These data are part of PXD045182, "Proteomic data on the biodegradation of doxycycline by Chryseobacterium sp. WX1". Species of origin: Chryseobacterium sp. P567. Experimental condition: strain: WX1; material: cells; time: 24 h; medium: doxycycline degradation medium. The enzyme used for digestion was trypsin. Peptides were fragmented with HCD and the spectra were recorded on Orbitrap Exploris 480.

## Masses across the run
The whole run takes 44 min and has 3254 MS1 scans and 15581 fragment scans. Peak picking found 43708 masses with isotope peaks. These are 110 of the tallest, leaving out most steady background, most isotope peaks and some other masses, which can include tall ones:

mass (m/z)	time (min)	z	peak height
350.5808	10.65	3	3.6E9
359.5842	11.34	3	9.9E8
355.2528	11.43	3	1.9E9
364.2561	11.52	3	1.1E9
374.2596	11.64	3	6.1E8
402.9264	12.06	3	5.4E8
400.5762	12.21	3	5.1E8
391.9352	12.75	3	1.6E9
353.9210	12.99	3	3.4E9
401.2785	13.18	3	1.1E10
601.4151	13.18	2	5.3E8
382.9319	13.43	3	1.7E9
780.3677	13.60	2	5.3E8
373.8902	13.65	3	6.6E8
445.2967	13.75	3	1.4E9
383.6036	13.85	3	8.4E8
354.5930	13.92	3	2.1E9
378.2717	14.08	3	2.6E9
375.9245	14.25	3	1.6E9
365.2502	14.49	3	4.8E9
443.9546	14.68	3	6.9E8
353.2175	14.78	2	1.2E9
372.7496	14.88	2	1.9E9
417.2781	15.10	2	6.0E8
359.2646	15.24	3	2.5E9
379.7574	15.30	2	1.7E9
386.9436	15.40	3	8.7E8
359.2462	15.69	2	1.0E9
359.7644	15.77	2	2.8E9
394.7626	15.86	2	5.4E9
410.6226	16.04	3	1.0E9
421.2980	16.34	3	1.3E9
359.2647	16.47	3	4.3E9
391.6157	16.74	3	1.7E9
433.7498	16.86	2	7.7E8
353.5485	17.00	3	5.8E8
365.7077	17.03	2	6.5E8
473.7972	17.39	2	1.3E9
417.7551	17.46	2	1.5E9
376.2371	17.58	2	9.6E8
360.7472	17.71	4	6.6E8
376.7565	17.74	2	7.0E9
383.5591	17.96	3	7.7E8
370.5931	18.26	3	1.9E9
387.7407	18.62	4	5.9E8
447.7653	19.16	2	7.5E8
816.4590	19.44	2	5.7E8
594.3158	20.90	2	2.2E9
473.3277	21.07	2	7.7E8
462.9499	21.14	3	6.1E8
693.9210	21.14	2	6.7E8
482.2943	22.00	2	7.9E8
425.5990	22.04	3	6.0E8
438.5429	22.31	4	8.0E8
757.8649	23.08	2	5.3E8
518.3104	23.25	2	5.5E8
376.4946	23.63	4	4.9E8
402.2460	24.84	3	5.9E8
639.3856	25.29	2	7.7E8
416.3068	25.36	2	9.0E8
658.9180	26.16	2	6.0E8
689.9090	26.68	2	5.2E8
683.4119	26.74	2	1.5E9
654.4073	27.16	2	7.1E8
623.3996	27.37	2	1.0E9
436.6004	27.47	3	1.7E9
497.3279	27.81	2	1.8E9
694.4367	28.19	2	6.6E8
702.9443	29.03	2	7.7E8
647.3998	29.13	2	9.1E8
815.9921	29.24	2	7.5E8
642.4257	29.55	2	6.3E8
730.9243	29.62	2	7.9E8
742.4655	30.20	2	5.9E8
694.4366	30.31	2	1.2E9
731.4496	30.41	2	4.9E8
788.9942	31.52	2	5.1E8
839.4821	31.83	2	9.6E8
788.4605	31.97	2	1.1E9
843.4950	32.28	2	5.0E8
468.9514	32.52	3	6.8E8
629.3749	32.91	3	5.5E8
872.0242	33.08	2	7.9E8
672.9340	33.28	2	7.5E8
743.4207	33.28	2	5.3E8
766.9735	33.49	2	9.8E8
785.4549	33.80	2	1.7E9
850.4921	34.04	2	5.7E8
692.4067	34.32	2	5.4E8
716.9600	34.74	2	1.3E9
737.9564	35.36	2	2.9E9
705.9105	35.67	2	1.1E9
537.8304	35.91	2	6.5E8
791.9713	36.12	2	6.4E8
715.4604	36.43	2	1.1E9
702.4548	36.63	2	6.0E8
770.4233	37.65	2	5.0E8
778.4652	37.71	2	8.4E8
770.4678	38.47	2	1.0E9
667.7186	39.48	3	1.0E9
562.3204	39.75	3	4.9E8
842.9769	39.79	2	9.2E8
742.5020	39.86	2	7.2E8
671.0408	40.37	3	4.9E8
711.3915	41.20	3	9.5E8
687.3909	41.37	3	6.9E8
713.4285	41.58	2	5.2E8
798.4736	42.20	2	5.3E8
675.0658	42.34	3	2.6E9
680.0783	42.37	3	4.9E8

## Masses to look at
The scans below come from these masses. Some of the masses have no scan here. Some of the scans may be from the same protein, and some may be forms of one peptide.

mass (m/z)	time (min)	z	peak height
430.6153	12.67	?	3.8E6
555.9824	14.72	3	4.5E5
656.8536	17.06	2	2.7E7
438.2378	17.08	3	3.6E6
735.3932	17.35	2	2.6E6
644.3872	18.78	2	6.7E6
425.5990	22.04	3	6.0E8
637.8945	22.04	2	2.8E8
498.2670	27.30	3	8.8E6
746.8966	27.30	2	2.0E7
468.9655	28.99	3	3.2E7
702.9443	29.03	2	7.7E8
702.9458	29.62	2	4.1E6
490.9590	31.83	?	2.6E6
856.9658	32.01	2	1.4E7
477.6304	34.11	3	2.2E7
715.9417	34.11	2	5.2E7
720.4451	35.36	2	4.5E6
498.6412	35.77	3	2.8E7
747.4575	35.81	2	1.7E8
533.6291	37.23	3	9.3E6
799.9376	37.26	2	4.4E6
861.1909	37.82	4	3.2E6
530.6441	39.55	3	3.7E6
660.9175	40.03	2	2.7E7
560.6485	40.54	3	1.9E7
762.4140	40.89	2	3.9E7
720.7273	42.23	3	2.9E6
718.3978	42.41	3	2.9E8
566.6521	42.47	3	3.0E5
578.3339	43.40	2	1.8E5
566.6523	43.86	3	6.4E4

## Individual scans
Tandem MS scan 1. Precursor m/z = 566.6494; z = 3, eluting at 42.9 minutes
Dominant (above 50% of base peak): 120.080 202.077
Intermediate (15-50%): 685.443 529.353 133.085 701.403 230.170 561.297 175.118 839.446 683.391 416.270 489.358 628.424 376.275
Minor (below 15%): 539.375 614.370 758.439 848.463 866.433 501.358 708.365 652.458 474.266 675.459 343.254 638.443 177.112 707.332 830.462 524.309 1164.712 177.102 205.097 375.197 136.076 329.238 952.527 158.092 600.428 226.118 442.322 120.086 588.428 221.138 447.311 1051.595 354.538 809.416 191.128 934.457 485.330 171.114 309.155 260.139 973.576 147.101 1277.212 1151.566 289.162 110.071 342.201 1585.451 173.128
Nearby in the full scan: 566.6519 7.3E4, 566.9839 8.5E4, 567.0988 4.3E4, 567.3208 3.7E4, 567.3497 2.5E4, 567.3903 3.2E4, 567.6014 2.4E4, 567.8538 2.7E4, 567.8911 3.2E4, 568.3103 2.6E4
Top hit: (tmt)-VSLVGFGTFSVAER [99%]
From: HU family DNA-binding protein (EG352_10755, A0A1Z3W477, Chryseobacterium indologenes)
Fragment matches:
175.118  y_1
375.197  y_3
474.266  y_4
561.297  y_5
708.365  y_6
809.416  y_7
866.433  y_8
329.238  b_1
416.270  b_2
529.353  b_3
628.424  b_4
685.443  b_5
158.092  y_1-NH3
501.358  a_3
600.428  a_4
120.080  imm F
230.170  whole tag

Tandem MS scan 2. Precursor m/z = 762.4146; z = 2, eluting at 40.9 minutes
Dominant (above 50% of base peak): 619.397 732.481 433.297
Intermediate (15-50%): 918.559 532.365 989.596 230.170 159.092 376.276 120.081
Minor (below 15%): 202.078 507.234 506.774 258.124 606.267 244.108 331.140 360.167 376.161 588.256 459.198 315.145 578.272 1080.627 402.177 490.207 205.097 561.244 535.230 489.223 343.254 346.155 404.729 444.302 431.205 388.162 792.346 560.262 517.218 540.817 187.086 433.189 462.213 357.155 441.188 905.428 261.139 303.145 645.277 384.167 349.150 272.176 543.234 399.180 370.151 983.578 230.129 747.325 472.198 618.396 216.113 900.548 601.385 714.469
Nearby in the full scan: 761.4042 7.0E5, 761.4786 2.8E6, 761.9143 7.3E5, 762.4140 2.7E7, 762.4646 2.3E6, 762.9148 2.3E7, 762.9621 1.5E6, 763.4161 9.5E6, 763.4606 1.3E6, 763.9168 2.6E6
Top hit: FGSGWAWLSVGK(tmt) [99%]
From: Superoxide dismutase (EU348_12600, A0A411DNS1, Chryseobacterium indologenes)
Fragment matches:
376.276  y_1
433.297  y_2
532.365  y_3
619.397  y_4
732.481  y_5
918.559  y_6
989.596  y_7
205.097  b_2
349.150  b_4
535.230  b_5
606.267  b_6
792.346  b_7
905.428  b_8
601.385  y_4-H2O
714.469  y_5-H2O
900.548  y_6-H2O
187.086  b_2-H2O
331.140  b_4-H2O
517.218  b_5-H2O
588.256  b_6-H2O
507.234  a_5
578.272  a_6
216.113  int. GW-CO
230.129  int. WA-CO
244.108  int. GW
258.124  int. WA
315.145  int. GWA
388.162  int. GSGW
402.177  int. SGWA
120.081  imm F
159.092  imm W
230.170  whole tag

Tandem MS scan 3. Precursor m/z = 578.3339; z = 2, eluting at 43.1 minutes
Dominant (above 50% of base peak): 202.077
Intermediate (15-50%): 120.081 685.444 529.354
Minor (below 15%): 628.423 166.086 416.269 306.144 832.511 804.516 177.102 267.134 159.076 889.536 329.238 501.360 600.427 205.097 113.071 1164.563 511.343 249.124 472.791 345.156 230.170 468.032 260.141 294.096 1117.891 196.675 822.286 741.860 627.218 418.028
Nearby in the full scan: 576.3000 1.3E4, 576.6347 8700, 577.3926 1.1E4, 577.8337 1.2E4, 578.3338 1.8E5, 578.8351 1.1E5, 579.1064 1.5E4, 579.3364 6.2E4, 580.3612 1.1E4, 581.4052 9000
Relative to scan 1, the neutral mass is about 542.27 Da lighter. Shared peaks include scan 1's b_1, b_2, b_3, b_4 and b_5. Moved by the same mass: that scan's y_6 to 166.086 (y_1 here).
Top hit: (tmt)-VSLVGFGTF [99%]
From: HU family DNA-binding protein (EG352_10755, A0A1Z3W477, Chryseobacterium indologenes)
Fragment matches:
166.086  y_1
267.134  y_2
329.238  b_1
416.269  b_2
529.354  b_3
628.423  b_4
685.444  b_5
832.511  b_6
889.536  b_7
249.124  y_2-H2O
306.144  y_3-H2O
511.343  b_3-H2O
501.360  a_3
600.427  a_4
804.516  a_6
159.076  int. GT
177.102  int. GF-CO
205.097  int. GF
120.081  imm F
230.170  whole tag

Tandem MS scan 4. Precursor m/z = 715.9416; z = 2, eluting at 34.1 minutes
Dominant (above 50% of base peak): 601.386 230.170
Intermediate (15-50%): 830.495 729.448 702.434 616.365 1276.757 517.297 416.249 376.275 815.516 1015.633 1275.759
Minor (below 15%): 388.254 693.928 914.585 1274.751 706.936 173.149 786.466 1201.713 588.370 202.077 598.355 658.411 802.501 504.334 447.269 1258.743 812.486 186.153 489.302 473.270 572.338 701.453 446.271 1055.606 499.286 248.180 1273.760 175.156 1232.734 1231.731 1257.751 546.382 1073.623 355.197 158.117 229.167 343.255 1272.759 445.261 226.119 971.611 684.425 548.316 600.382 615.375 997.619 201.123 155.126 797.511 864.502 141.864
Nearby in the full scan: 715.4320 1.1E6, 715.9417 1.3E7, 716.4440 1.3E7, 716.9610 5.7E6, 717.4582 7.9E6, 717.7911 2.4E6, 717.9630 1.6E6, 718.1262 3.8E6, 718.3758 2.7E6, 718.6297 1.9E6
Top hit: (tmt)-WTVLTPQK(tmt) [99%]
From: Superoxide dismutase (EU348_12600, A0A411DNS1, Chryseobacterium indologenes)
Fragment matches:
376.275  y_1
504.334  y_2
601.386  y_3
702.434  y_4
815.516  y_5
914.585  y_6
1015.633  y_7
416.249  b_1
517.297  b_2
616.365  b_3
729.448  b_4
830.495  b_5
1055.606  b_7
684.425  y_4-H2O
797.511  y_5-H2O
997.619  y_7-H2O
499.286  b_2-H2O
598.355  b_3-H2O
812.486  b_5-H2O
388.254  a_1
489.302  a_2
588.370  a_3
701.453  a_4
802.501  a_5
706.936  prec-H2O 2+
201.123  int. TV
226.119  int. PQ
230.170  whole tag

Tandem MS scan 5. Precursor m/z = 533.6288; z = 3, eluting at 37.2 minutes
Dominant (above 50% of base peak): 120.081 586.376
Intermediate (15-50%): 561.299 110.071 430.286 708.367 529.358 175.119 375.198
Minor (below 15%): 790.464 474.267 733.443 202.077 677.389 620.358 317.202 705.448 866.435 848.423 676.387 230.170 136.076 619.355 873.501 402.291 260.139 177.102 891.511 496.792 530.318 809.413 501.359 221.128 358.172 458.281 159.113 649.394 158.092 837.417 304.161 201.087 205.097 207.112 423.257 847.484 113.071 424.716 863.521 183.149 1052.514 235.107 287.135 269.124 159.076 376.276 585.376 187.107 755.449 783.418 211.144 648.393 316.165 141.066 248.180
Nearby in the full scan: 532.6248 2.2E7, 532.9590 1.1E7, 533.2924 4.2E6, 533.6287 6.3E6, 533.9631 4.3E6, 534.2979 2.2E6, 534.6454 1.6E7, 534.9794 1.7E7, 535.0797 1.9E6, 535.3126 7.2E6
Relative to scan 1, this peptide measures about 99.06 Da lighter. The peaks in common include scan 1's y_1, y_3, y_4, y_5, y_6, y_7 and y_8. Shifted by that mass: that scan's b_2 to 317.202 (b_1 here), b_3 to 430.286 (b_2 here), b_4 to 529.358 (b_3 here), b_5 to 586.376 (b_4 here).
Top hit: (tmt)-SLVGFGTFSVAER [99%]
From: HU family DNA-binding protein (EG352_10755, A0A1Z3W477, Chryseobacterium indologenes)
Fragment matches:
175.119  y_1
304.161  y_2
375.198  y_3
474.267  y_4
561.299  y_5
708.367  y_6
809.413  y_7
866.435  y_8
317.202  b_1
430.286  b_2
529.358  b_3
586.376  b_4
733.443  b_5
790.464  b_6
891.511  b_7
158.092  y_1-NH3
287.135  y_2-NH3
358.172  y_3-NH3
848.423  y_8-H2O
424.716  y_8-H2O 2+
1052.514  y_10-H2O
873.501  b_7-H2O
402.291  a_2
501.359  a_3
705.448  a_5
863.521  a_7
141.066  int. GT-H2O
159.076  int. GT
159.113  int. SV-CO
177.102  int. GF-CO
187.107  int. SV
201.087  int. AE
205.097  int. GF
207.112  int. FS-CO
235.107  int. FS
120.081  imm F
230.170  whole tag

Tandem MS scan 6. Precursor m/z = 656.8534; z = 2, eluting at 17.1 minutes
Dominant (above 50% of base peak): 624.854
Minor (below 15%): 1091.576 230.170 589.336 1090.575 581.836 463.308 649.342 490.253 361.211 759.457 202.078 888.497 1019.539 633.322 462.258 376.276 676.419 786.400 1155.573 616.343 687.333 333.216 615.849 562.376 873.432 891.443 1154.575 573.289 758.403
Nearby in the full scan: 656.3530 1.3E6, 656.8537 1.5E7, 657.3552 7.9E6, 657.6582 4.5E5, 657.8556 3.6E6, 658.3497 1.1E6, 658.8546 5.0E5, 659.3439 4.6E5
Top hit: (tmt)-MEM(ox)NVSK(tmt) [90%]
From: MotA/TolQ/ExbB proton channel family protein (EG352_12705, A0AAD0YX51, Chryseobacterium indologenes)
Fragment matches:
376.276  y_1
463.308  y_2
562.376  y_3
676.419  y_4
361.211  b_1
490.253  b_2
759.457  y_5-CH4SO
888.497  y_6-CH4SO
573.289  b_3-CH4SO
687.333  b_4-CH4SO
786.400  b_5-CH4SO
873.432  b_6-CH4SO
333.216  a_1
462.258  a_2
624.854  prec-CH4SO 2+
230.170  whole tag

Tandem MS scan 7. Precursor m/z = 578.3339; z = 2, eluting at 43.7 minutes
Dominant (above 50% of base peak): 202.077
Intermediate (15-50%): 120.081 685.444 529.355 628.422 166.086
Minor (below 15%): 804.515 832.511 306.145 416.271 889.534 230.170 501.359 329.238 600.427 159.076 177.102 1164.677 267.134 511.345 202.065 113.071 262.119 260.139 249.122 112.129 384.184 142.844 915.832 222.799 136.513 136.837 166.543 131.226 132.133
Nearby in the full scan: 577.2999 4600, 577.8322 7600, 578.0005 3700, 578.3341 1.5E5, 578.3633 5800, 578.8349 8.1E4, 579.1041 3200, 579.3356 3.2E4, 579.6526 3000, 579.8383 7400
The same precursor as scan 3. Shared peaks include scan 3's b_2, b_3, b_4, b_5, b_6, b_7, y_1 and y_2.
Top hit: (tmt)-VSLVGFGTF [99%]
From: HU family DNA-binding protein (EG352_10755, A0A1Z3W477, Chryseobacterium indologenes)
Fragment matches:
166.086  y_1
267.134  y_2
329.238  b_1
416.271  b_2
529.355  b_3
628.422  b_4
685.444  b_5
832.511  b_6
889.534  b_7
249.122  y_2-H2O
306.145  y_3-H2O
511.345  b_3-H2O
501.359  a_3
600.427  a_4
804.515  a_6
159.076  int. GT
262.119  int. GFG
120.081  imm F
230.170  whole tag

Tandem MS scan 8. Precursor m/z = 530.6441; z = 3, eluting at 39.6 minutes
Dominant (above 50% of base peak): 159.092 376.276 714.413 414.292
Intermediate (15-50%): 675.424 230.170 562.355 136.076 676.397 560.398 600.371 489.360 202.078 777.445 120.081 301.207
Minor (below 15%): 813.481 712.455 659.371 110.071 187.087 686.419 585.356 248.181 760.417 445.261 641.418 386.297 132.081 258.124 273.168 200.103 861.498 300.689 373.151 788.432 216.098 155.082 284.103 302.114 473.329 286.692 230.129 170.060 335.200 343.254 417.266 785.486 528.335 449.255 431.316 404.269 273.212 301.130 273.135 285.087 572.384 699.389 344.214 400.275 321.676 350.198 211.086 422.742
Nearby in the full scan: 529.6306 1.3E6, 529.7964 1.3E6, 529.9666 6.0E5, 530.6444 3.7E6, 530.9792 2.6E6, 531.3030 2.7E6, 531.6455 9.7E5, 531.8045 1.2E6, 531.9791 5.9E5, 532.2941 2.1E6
Top hit: (tmt)-AIWNVTNWK(tmt) [99%]
From: Superoxide dismutase (EU348_12600, A0A411DNS1, Chryseobacterium indologenes)
Fragment matches:
376.276  y_1
562.355  y_2
676.397  y_3
777.445  y_4
301.207  b_1
414.292  b_2
600.371  b_3
714.413  b_4
813.481  b_5
273.168  y_2-NH3 2+
659.371  y_3-NH3
760.417  y_4-NH3
273.212  a_1
386.297  a_2
686.419  a_4
785.486  a_5
216.098  int. TN
273.135  int. WN-CO
301.130  int. WN
159.092  imm W
230.170  whole tag

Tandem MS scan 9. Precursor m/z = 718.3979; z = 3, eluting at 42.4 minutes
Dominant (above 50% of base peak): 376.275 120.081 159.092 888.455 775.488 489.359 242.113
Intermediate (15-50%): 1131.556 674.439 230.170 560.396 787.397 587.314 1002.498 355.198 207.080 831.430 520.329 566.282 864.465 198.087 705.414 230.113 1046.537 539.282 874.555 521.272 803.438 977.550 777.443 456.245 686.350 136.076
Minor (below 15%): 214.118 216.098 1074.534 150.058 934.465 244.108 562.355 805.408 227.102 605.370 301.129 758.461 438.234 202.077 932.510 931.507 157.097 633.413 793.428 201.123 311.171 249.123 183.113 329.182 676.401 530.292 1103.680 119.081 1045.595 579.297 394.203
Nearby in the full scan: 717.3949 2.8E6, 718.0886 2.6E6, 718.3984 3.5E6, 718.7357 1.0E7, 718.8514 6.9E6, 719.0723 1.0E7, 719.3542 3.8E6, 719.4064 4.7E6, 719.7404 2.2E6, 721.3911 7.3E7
Compared with scan 8, the neutral mass is about 563.26 Da heavier. Recurring here: that scan's y_1, y_2, y_3 and y_4. Moved by the same mass: scan 8's b_1 to 864.465 (b_6 here), b_2 to 977.550 (b_7 here).
Top hit: (tmt)-ADYLTAIWNVTNWK(tmt) [99%]
From: Superoxide dismutase (EU348_12600, A0A411DNS1, Chryseobacterium indologenes)
Fragment matches:
376.275  y_1
562.355  y_2
676.401  y_3
777.443  y_4
579.297  b_3
793.428  b_5
864.465  b_6
977.550  b_7
136.076  imm Y
159.092  imm W
230.170  whole tag

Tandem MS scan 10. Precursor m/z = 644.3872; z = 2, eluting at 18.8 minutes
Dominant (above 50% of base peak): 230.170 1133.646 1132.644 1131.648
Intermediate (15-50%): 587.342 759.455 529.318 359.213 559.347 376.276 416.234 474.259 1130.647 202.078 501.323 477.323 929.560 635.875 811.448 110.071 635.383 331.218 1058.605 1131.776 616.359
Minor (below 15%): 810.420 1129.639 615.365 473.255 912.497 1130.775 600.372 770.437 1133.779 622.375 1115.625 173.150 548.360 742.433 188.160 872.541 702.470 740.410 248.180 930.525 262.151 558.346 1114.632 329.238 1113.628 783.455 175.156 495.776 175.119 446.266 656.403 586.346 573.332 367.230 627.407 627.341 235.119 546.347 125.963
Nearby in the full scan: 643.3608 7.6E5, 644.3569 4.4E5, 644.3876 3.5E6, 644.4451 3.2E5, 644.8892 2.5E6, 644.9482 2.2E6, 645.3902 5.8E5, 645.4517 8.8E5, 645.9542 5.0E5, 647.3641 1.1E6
Top hit: (tmt)-Q(deam)GINPATK(tmt) [98%]
From: HU family DNA-binding protein (EG352_10755, A0A1Z3W477, Chryseobacterium indologenes)
Fragment matches:
376.276  y_1
477.323  y_2
548.360  y_3
759.455  y_5
872.541  y_6
929.560  y_7
359.213  b_1
416.234  b_2
529.318  b_3
740.410  b_5
811.448  b_6
912.497  b_7
627.407  y_4-H2O
742.433  y_5-NH3
331.218  a_1
501.323  a_3
783.455  a_6
635.383  prec-H2O 2+
635.875  prec-NH3 2+
230.170  whole tag

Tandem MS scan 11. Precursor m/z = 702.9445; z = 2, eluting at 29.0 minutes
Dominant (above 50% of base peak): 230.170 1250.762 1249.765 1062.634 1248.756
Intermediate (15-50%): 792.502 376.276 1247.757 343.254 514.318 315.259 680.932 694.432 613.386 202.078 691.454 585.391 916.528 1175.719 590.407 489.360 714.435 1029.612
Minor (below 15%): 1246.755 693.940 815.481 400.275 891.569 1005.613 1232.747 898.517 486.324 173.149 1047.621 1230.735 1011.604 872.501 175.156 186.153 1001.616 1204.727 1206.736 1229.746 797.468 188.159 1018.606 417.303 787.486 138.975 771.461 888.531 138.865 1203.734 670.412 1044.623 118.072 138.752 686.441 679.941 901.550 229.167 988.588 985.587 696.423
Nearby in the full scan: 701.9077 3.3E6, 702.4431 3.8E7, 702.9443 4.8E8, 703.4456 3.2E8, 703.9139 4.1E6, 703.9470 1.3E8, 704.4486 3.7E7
Top hit: (tmt)-IGNVTTTLK(tmt) [99%]
From: HU family DNA-binding protein (EG352_10755, A0A1Z3W477, Chryseobacterium indologenes)
Fragment matches:
376.276  y_1
489.360  y_2
590.407  y_3
691.454  y_4
792.502  y_5
891.569  y_6
1005.613  y_7
1062.634  y_8
343.254  b_1
400.275  b_2
514.318  b_3
613.386  b_4
714.435  b_5
815.481  b_6
916.528  b_7
1029.612  b_8
988.588  y_7-NH3
1044.623  y_8-H2O
696.423  b_5-H2O
797.468  b_6-H2O
898.517  b_7-H2O
1011.604  b_8-H2O
315.259  a_1
486.324  a_3
585.391  a_4
686.441  a_5
787.486  a_6
888.531  a_7
1001.616  a_8
693.940  prec-H2O 2+
694.432  prec-NH3 2+
230.170  whole tag

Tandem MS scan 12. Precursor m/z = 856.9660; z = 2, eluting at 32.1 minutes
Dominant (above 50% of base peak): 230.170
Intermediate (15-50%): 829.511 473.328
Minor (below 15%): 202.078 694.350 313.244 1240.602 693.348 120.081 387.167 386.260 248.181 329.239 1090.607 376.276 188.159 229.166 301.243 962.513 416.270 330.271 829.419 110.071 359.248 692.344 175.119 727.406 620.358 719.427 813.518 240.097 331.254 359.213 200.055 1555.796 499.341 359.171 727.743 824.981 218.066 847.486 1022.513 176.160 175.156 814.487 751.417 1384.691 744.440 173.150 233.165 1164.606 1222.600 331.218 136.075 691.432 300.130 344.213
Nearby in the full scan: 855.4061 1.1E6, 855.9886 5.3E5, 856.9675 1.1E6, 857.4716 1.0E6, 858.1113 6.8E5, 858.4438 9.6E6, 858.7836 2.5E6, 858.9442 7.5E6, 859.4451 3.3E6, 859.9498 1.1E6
Top hit: (tmt)-VSFGVQDYDPK(tmt) [99%]
From: Coproporphyrinogen-III oxidase (AOB46_05760, A0A0N0IXN5, Chryseobacterium indologenes)
Fragment matches:
376.276  y_1
473.328  y_2
751.417  y_4
1384.691  y_10
329.239  b_1
416.270  b_2
620.358  b_4
719.427  b_5
847.486  b_6
962.513  b_7
1240.602  b_9
359.248  y_1-NH3
1222.600  b_9-H2O
301.243  a_1
691.432  a_5
120.081  imm F
136.075  imm Y
230.170  whole tag

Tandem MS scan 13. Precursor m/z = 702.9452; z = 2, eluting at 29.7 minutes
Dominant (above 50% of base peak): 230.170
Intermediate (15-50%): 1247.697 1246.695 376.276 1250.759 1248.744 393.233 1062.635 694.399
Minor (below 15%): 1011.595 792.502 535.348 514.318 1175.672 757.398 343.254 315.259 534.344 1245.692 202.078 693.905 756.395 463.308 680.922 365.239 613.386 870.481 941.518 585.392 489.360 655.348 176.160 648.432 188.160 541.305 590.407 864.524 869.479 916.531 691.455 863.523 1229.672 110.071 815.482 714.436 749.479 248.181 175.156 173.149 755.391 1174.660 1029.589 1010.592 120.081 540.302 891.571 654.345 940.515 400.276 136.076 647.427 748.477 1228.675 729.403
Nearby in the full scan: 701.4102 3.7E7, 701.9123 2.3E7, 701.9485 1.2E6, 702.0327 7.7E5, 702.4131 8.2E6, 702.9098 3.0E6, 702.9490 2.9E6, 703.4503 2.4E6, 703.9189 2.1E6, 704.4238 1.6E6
Same precursor as scan 11. The peaks in common include scan 11's b_7, y_1, y_2, y_3, y_4, y_5, y_6 and y_8.
Top hit: (tmt)-IGNVTTTLK(tmt) [99%]
From: HU family DNA-binding protein (EG352_10755, A0A1Z3W477, Chryseobacterium indologenes)
Fragment matches:
376.276  y_1
489.360  y_2
590.407  y_3
691.455  y_4
792.502  y_5
891.571  y_6
1062.635  y_8
343.254  b_1
400.276  b_2
514.318  b_3
613.386  b_4
714.436  b_5
815.482  b_6
916.531  b_7
1011.595  b_8-H2O
315.259  a_1
585.392  a_4
230.170  whole tag

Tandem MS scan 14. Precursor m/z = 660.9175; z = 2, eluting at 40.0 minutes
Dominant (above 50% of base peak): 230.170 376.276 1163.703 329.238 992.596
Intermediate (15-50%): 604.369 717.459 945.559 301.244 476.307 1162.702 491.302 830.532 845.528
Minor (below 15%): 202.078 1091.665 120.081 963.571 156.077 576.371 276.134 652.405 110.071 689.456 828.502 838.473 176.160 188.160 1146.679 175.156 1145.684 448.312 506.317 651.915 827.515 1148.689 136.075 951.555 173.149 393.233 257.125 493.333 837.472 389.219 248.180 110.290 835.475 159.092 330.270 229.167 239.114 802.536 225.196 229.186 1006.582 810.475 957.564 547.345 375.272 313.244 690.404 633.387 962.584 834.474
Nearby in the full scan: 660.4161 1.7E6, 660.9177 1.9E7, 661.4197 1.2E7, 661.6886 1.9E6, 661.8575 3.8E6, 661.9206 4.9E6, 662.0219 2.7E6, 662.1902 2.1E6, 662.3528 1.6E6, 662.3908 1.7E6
Top hit: (tmt)-VFQLLDK(tmt) [95%]
From: protein-tyrosine-phosphatase (EG352_00010, A0AAD0YSU8, Chryseobacterium indologenes)
Fragment matches:
376.276  y_1
491.302  y_2
845.528  y_5
992.596  y_6
329.238  b_1
476.307  b_2
604.369  b_3
830.532  b_5
945.559  b_6
827.515  y_5-H2O
828.502  y_5-NH3
301.244  a_1
448.312  a_2
576.371  a_3
802.536  a_5
651.915  prec-H2O 2+
652.405  prec-NH3 2+
276.134  int. FQ
389.219  int. FQL
120.081  imm F
230.170  whole tag

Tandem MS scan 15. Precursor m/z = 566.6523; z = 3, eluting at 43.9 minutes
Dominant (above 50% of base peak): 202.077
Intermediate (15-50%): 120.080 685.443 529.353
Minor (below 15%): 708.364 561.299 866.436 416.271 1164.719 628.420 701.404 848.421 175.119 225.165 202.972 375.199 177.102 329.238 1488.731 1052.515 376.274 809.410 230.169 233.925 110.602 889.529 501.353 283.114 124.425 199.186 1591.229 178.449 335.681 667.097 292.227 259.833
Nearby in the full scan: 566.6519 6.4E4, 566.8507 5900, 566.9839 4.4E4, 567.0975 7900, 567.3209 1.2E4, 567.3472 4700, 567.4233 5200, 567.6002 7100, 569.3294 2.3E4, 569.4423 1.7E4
Same precursor as scan 1. Shared peaks include scan 1's b_4, b_5, y_1, y_3, y_5, y_6, y_7 and y_8.
Top hit: (tmt)-VSLVGFGTFSVAER [99%]
From: HU family DNA-binding protein (EG352_10755, A0A1Z3W477, Chryseobacterium indologenes)
Fragment matches:
175.119  y_1
375.199  y_3
561.299  y_5
708.364  y_6
809.410  y_7
866.436  y_8
329.238  b_1
416.271  b_2
529.353  b_3
628.420  b_4
685.443  b_5
889.529  b_7
848.421  y_8-H2O
1052.515  y_10-H2O
501.353  a_3
120.080  imm F
230.169  whole tag

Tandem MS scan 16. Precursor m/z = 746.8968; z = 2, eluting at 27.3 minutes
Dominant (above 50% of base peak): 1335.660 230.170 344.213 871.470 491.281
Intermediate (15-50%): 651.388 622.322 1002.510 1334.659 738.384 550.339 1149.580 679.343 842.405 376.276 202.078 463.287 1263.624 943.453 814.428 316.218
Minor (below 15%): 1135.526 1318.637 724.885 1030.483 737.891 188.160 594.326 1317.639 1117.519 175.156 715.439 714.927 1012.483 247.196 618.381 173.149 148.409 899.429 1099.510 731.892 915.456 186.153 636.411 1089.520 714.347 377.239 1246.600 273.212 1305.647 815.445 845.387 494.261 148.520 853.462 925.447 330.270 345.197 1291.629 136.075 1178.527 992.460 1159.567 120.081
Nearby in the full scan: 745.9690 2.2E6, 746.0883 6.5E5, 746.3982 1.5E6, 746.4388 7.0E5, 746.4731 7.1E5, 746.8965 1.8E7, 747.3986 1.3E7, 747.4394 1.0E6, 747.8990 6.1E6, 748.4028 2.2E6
Top hit: (tmt)-NFMGYTSSK(tmt) [99%]
From: a variant or close relative of Coproporphyrinogen-III oxidase (AOB46_05760, A0A0N0IXN5, Chryseobacterium indologenes)
Fragment matches:
376.276  y_1
550.339  y_3
651.388  y_4
871.470  y_6
1002.510  y_7
1149.580  y_8
344.213  b_1
491.281  b_2
622.322  b_3
679.343  b_4
842.405  b_5
943.453  b_6
1030.483  b_7
1117.519  b_8
853.462  y_6-H2O
925.447  b_6-H2O
1012.483  b_7-H2O
1099.510  b_8-H2O
316.218  a_1
463.287  a_2
594.326  a_3
915.456  a_6
1089.520  a_8
737.891  prec-H2O 2+
738.384  prec-NH3 2+
120.081  imm F
136.075  imm Y
230.170  whole tag

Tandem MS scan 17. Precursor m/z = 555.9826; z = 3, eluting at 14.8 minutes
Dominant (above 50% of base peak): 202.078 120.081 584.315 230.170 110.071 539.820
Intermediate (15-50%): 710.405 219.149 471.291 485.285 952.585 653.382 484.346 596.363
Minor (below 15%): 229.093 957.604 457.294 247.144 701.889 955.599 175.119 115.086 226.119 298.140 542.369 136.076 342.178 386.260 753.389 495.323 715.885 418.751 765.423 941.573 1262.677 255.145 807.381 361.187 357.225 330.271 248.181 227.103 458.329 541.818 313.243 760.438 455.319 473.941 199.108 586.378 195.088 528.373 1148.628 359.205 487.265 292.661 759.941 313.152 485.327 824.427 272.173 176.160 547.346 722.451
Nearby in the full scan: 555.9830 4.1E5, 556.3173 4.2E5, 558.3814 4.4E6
Top hit: FVNNLHK(tmt)PQSPR [99%]
From: M1 family peptidase (EU348_19955, A0A411DSI4, Chryseobacterium indologenes)
Fragment matches:
175.119  y_1
272.173  y_2
359.205  y_3
487.265  y_4
584.315  y_5
292.661  y_5 2+
941.573  y_6
471.291  y_6 2+
539.820  y_7 2+
596.363  y_8 2+
653.382  y_9 2+
710.405  y_10 2+
473.941  y_10 3+
759.941  y_11 2+
247.144  b_2
361.187  b_3
541.818  b_7 2+
255.145  y_2-NH3
342.178  y_3-NH3
701.889  y_10-NH3 2+
219.149  a_2
226.119  int. PQ
229.093  int. NN
313.152  int. PQS
455.319  int. K(tmt)P
495.323  int. HK(tmt)
722.451  int. NLHK(tmt)
110.071  imm H
120.081  imm F
230.170  whole tag
760.438  y_11 2+ isotope

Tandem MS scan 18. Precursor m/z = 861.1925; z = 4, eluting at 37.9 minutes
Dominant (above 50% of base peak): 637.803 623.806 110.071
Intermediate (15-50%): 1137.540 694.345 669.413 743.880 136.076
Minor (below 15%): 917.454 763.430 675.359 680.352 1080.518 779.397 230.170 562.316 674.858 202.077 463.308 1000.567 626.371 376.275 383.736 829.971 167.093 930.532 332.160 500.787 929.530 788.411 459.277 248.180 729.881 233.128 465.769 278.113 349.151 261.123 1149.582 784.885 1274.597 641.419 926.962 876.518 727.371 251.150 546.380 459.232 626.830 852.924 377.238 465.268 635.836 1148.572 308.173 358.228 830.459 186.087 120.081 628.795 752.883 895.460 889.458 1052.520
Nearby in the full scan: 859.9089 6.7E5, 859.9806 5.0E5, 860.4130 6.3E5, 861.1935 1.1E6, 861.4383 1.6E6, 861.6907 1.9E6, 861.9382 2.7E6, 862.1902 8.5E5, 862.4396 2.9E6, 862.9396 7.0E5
Top hit: (tmt)-QTPLPYAYNALEGNIDAQTM(ox)EIHYSK(tmt) [90%]
From: Superoxide dismutase (EU348_12600, A0A411DNS1, Chryseobacterium indologenes)
Fragment matches:
376.275  y_1
463.308  y_2
626.371  y_3
763.430  y_4
876.518  y_5
358.228  b_1
459.277  b_2
669.413  b_4
929.530  b_6
1000.567  b_7
917.454  y_14-H2O 2+
641.419  a_4
332.160  int. PYA
349.151  int. AYN
110.071  imm H
136.076  imm Y
230.170  whole tag
930.532  b_6 isotope

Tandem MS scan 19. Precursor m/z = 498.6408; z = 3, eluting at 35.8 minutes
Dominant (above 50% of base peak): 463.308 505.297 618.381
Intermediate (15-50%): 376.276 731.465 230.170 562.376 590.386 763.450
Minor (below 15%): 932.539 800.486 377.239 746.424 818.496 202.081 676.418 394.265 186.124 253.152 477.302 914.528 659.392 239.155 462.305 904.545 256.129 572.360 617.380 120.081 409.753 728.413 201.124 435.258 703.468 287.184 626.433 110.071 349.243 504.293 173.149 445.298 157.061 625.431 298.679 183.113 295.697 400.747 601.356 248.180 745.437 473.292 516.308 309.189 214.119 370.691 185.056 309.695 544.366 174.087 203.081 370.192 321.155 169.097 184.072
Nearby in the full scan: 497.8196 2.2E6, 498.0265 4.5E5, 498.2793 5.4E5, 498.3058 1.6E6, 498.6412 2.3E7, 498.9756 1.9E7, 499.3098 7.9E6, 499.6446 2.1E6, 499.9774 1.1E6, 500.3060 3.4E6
Top hit: (tmt)-FQILSNVSK(tmt) [99%]
From: Superoxide dismutase (EU348_12600, A0A411DNS1, Chryseobacterium indologenes)
Fragment matches:
376.276  y_1
463.308  y_2
562.376  y_3
676.418  y_4
763.450  y_5
377.239  b_1
505.297  b_2
618.381  b_3
731.465  b_4
818.496  b_5
932.539  b_6
445.298  y_2-H2O
544.366  y_3-H2O
659.392  y_4-NH3
745.437  y_5-H2O
746.424  y_5-NH3
601.356  b_3-NH3
800.486  b_5-H2O
914.528  b_6-H2O
349.243  a_1
477.302  a_2
590.386  a_3
703.468  a_4
904.545  a_6
174.087  int. SN-CO
183.113  int. LS-H2O
184.072  int. SN-H2O
186.124  int. NV-CO
201.124  int. LS
202.081  int. SN
214.119  int. NV
120.081  imm F
230.170  whole tag

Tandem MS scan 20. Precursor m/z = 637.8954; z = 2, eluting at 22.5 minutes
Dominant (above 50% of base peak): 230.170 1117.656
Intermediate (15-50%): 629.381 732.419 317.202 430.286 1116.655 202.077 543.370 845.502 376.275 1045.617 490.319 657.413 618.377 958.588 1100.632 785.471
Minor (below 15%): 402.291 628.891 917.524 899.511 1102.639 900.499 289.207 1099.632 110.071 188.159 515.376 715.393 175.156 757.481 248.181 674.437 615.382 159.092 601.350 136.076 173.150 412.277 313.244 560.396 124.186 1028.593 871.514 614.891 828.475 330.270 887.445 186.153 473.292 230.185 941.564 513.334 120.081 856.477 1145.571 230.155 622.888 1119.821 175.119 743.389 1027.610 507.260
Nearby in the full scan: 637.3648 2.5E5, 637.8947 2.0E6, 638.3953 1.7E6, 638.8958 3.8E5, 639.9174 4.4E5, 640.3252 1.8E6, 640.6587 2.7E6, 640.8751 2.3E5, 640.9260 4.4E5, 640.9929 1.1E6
Top hit: (tmt)-SLLNQNK(tmt) [99%]
From: MotA/TolQ/ExbB proton channel family protein (EG352_12705, A0AAD0YX51, Chryseobacterium indologenes)
Fragment matches:
376.275  y_1
490.319  y_2
618.377  y_3
732.419  y_4
845.502  y_5
958.588  y_6
317.202  b_1
430.286  b_2
543.370  b_3
657.413  b_4
785.471  b_5
899.511  b_6
473.292  y_2-NH3
601.350  y_3-NH3
715.393  y_4-NH3
828.475  y_5-NH3
941.564  y_6-NH3
412.277  b_2-H2O
289.207  a_1
402.291  a_2
515.376  a_3
757.481  a_5
871.514  a_6
628.891  prec-H2O 2+
629.381  prec-NH3 2+
230.170  whole tag

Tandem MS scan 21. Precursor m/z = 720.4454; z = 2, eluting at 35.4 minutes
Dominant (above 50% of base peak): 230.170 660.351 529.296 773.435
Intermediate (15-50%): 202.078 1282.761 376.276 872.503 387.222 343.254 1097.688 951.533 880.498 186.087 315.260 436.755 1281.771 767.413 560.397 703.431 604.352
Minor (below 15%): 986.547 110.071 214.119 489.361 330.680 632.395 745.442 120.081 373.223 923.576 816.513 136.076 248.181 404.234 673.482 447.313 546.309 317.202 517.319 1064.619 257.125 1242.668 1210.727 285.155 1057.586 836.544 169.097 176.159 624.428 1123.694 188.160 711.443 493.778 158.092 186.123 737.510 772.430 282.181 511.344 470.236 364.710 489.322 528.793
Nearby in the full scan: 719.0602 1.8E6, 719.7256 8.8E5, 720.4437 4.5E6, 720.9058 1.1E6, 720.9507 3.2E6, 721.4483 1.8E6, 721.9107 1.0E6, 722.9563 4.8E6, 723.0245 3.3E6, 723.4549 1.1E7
Top hit: (tmt)-SSLSYLALK(tmt) [99%]
From: M1 family peptidase (EU348_19955, A0A411DSI4, Chryseobacterium indologenes)
Fragment matches:
376.276  y_1
489.361  y_2
560.397  y_3
673.482  y_4
836.544  y_5
923.576  y_6
1123.694  y_8
317.202  b_1
404.234  b_2
517.319  b_3
604.352  b_4
767.413  b_5
880.498  b_6
951.533  b_7
1064.619  b_8
489.322  a_3
711.443  prec-H2O 2+
136.076  imm Y
230.170  whole tag

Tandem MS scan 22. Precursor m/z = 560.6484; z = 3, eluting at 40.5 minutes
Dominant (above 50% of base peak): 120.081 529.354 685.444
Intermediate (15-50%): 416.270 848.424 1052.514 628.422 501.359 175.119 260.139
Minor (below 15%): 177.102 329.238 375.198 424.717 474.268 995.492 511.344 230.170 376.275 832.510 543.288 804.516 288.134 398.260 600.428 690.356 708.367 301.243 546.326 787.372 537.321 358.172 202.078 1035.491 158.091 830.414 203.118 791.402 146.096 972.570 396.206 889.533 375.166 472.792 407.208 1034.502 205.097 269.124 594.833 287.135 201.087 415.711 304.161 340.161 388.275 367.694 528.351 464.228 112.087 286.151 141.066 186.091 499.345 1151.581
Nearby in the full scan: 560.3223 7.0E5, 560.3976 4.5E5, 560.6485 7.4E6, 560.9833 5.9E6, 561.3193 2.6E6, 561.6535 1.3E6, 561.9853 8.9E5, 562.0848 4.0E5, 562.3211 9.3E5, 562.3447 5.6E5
Top hit: (tmt)-VSLVGFGTFS(-h2o)VAER [50%]; or (tmt)-VSLVGFGT(-h2o)FSVAER [40%]
The peaks do not settle the modification site.
From: HU family DNA-binding protein (EG352_10755, A0A1Z3W477, Chryseobacterium indologenes)
Fragment matches for the first candidate:
175.119  y_1
304.161  y_2
375.198  y_3
474.268  y_4
543.288  y_5
690.356  y_6
791.402  y_7
396.206  y_7 2+
848.424  y_8
424.717  y_8 2+
995.492  y_9
1052.514  y_10
1151.581  y_11
329.238  b_1
416.270  b_2
529.354  b_3
628.422  b_4
685.444  b_5
832.510  b_6
889.533  b_7
158.091  y_1-NH3
286.151  y_2-H2O
287.135  y_2-NH3
358.172  y_3-NH3
830.414  y_8-H2O
415.711  y_8-H2O 2+
1034.502  y_10-H2O
1035.491  y_10-NH3
398.260  b_2-H2O
511.344  b_3-H2O
972.570  b_8-H2O
301.243  a_1
388.275  a_2
501.359  a_3
600.428  a_4
804.516  a_6
177.102  int. GF-CO
201.087  int. AE
205.097  int. GF
375.166  int. GTFS(-h2o)
112.087  imm R-NH3
120.081  imm F
230.170  whole tag

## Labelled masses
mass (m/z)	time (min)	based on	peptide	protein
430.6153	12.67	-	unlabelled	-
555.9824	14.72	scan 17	FVNNLHK(tmt)PQSPR	M1 family peptidase (A0A411DSI4)
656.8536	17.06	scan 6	(tmt)-MEM(ox)NVSK(tmt)	MotA/TolQ/ExbB proton channel family protein (A0AAD0YX51)
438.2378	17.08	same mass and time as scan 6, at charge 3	(tmt)-MEM(ox)NVSK(tmt)	MotA/TolQ/ExbB proton channel family protein (A0AAD0YX51)
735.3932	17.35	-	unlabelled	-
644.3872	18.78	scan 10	(tmt)-Q(deam)GINPATK(tmt)	HU family DNA-binding protein (A0A1Z3W477)
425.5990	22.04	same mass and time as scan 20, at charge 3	(tmt)-SLLNQNK(tmt)	MotA/TolQ/ExbB proton channel family protein (A0AAD0YX51)
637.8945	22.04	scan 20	(tmt)-SLLNQNK(tmt)	MotA/TolQ/ExbB proton channel family protein (A0AAD0YX51)
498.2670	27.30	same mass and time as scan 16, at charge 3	(tmt)-NFMGYTSSK(tmt)	a variant or close relative of Coproporphyrinogen-III oxidase (A0A0N0IXN5)
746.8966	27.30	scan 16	(tmt)-NFMGYTSSK(tmt)	a variant or close relative of Coproporphyrinogen-III oxidase (A0A0N0IXN5)
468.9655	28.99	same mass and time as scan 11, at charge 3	(tmt)-IGNVTTTLK(tmt)	HU family DNA-binding protein (A0A1Z3W477)
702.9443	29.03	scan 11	(tmt)-IGNVTTTLK(tmt)	HU family DNA-binding protein (A0A1Z3W477)
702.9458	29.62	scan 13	(tmt)-IGNVTTTLK(tmt)	HU family DNA-binding protein (A0A1Z3W477)
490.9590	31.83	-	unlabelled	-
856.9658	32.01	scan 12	(tmt)-VSFGVQDYDPK(tmt)	Coproporphyrinogen-III oxidase (A0A0N0IXN5)
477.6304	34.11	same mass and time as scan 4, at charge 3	(tmt)-WTVLTPQK(tmt)	Superoxide dismutase (A0A411DNS1)
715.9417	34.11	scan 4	(tmt)-WTVLTPQK(tmt)	Superoxide dismutase (A0A411DNS1)
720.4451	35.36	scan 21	(tmt)-SSLSYLALK(tmt)	M1 family peptidase (A0A411DSI4)
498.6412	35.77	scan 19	(tmt)-FQILSNVSK(tmt)	Superoxide dismutase (A0A411DNS1)
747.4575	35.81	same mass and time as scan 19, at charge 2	(tmt)-FQILSNVSK(tmt)	Superoxide dismutase (A0A411DNS1)
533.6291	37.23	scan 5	(tmt)-SLVGFGTFSVAER	HU family DNA-binding protein (A0A1Z3W477)
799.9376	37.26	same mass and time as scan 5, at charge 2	(tmt)-SLVGFGTFSVAER	HU family DNA-binding protein (A0A1Z3W477)
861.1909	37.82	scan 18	(tmt)-QTPLPYAYNALEGNIDAQTM(ox)EIHYSK(tmt)	Superoxide dismutase (A0A411DNS1)
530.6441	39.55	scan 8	(tmt)-AIWNVTNWK(tmt)	Superoxide dismutase (A0A411DNS1)
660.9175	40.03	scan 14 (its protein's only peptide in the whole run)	(tmt)-VFQLLDK(tmt)	protein-tyrosine-phosphatase (A0AAD0YSU8) (rests on one peptide)
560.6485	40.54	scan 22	(tmt)-VSLVGFGTFS(-h2o)VAER (site uncertain)	HU family DNA-binding protein (A0A1Z3W477)
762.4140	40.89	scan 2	FGSGWAWLSVGK(tmt)	Superoxide dismutase (A0A411DNS1)
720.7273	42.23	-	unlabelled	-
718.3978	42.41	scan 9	(tmt)-ADYLTAIWNVTNWK(tmt)	Superoxide dismutase (A0A411DNS1)
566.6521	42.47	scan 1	(tmt)-VSLVGFGTFSVAER	HU family DNA-binding protein (A0A1Z3W477)
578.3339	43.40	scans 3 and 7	(tmt)-VSLVGFGTF	HU family DNA-binding protein (A0A1Z3W477)
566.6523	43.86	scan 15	(tmt)-VSLVGFGTFSVAER	HU family DNA-binding protein (A0A1Z3W477)

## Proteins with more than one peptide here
- Scans 1, 3, 5, 7, 10, 11, 13, 15 and 22: 5 peptides of HU family DNA-binding protein (EG352_10755, A0A1Z3W477, Chryseobacterium indologenes). These scans cover residues 29-37, 43-56 and 60-67 of its 96 residues.
- Scans 2, 4, 8, 9, 18 and 19: 6 peptides of Superoxide dismutase (EU348_12600, A0A411DNS1, Chryseobacterium indologenes). These scans cover residues 24-49, 73-81, 100-107, 141-152 and 198-211 of its 224 residues.
- Scans 6 and 20: 2 peptides of MotA/TolQ/ExbB proton channel family protein (EG352_12705, A0AAD0YX51, Chryseobacterium indologenes). These scans cover residues 1-7 and 123-129 of its 287 residues.
- Scans 12 and 16: 2 peptides of Coproporphyrinogen-III oxidase (AOB46_05760, A0A0N0IXN5, Chryseobacterium indologenes) or of its close relatives.
- Scans 17 and 21: 2 peptides of M1 family peptidase (EU348_19955, A0A411DSI4, Chryseobacterium indologenes). These scans cover residues 90-101 and 470-478 of its 621 residues.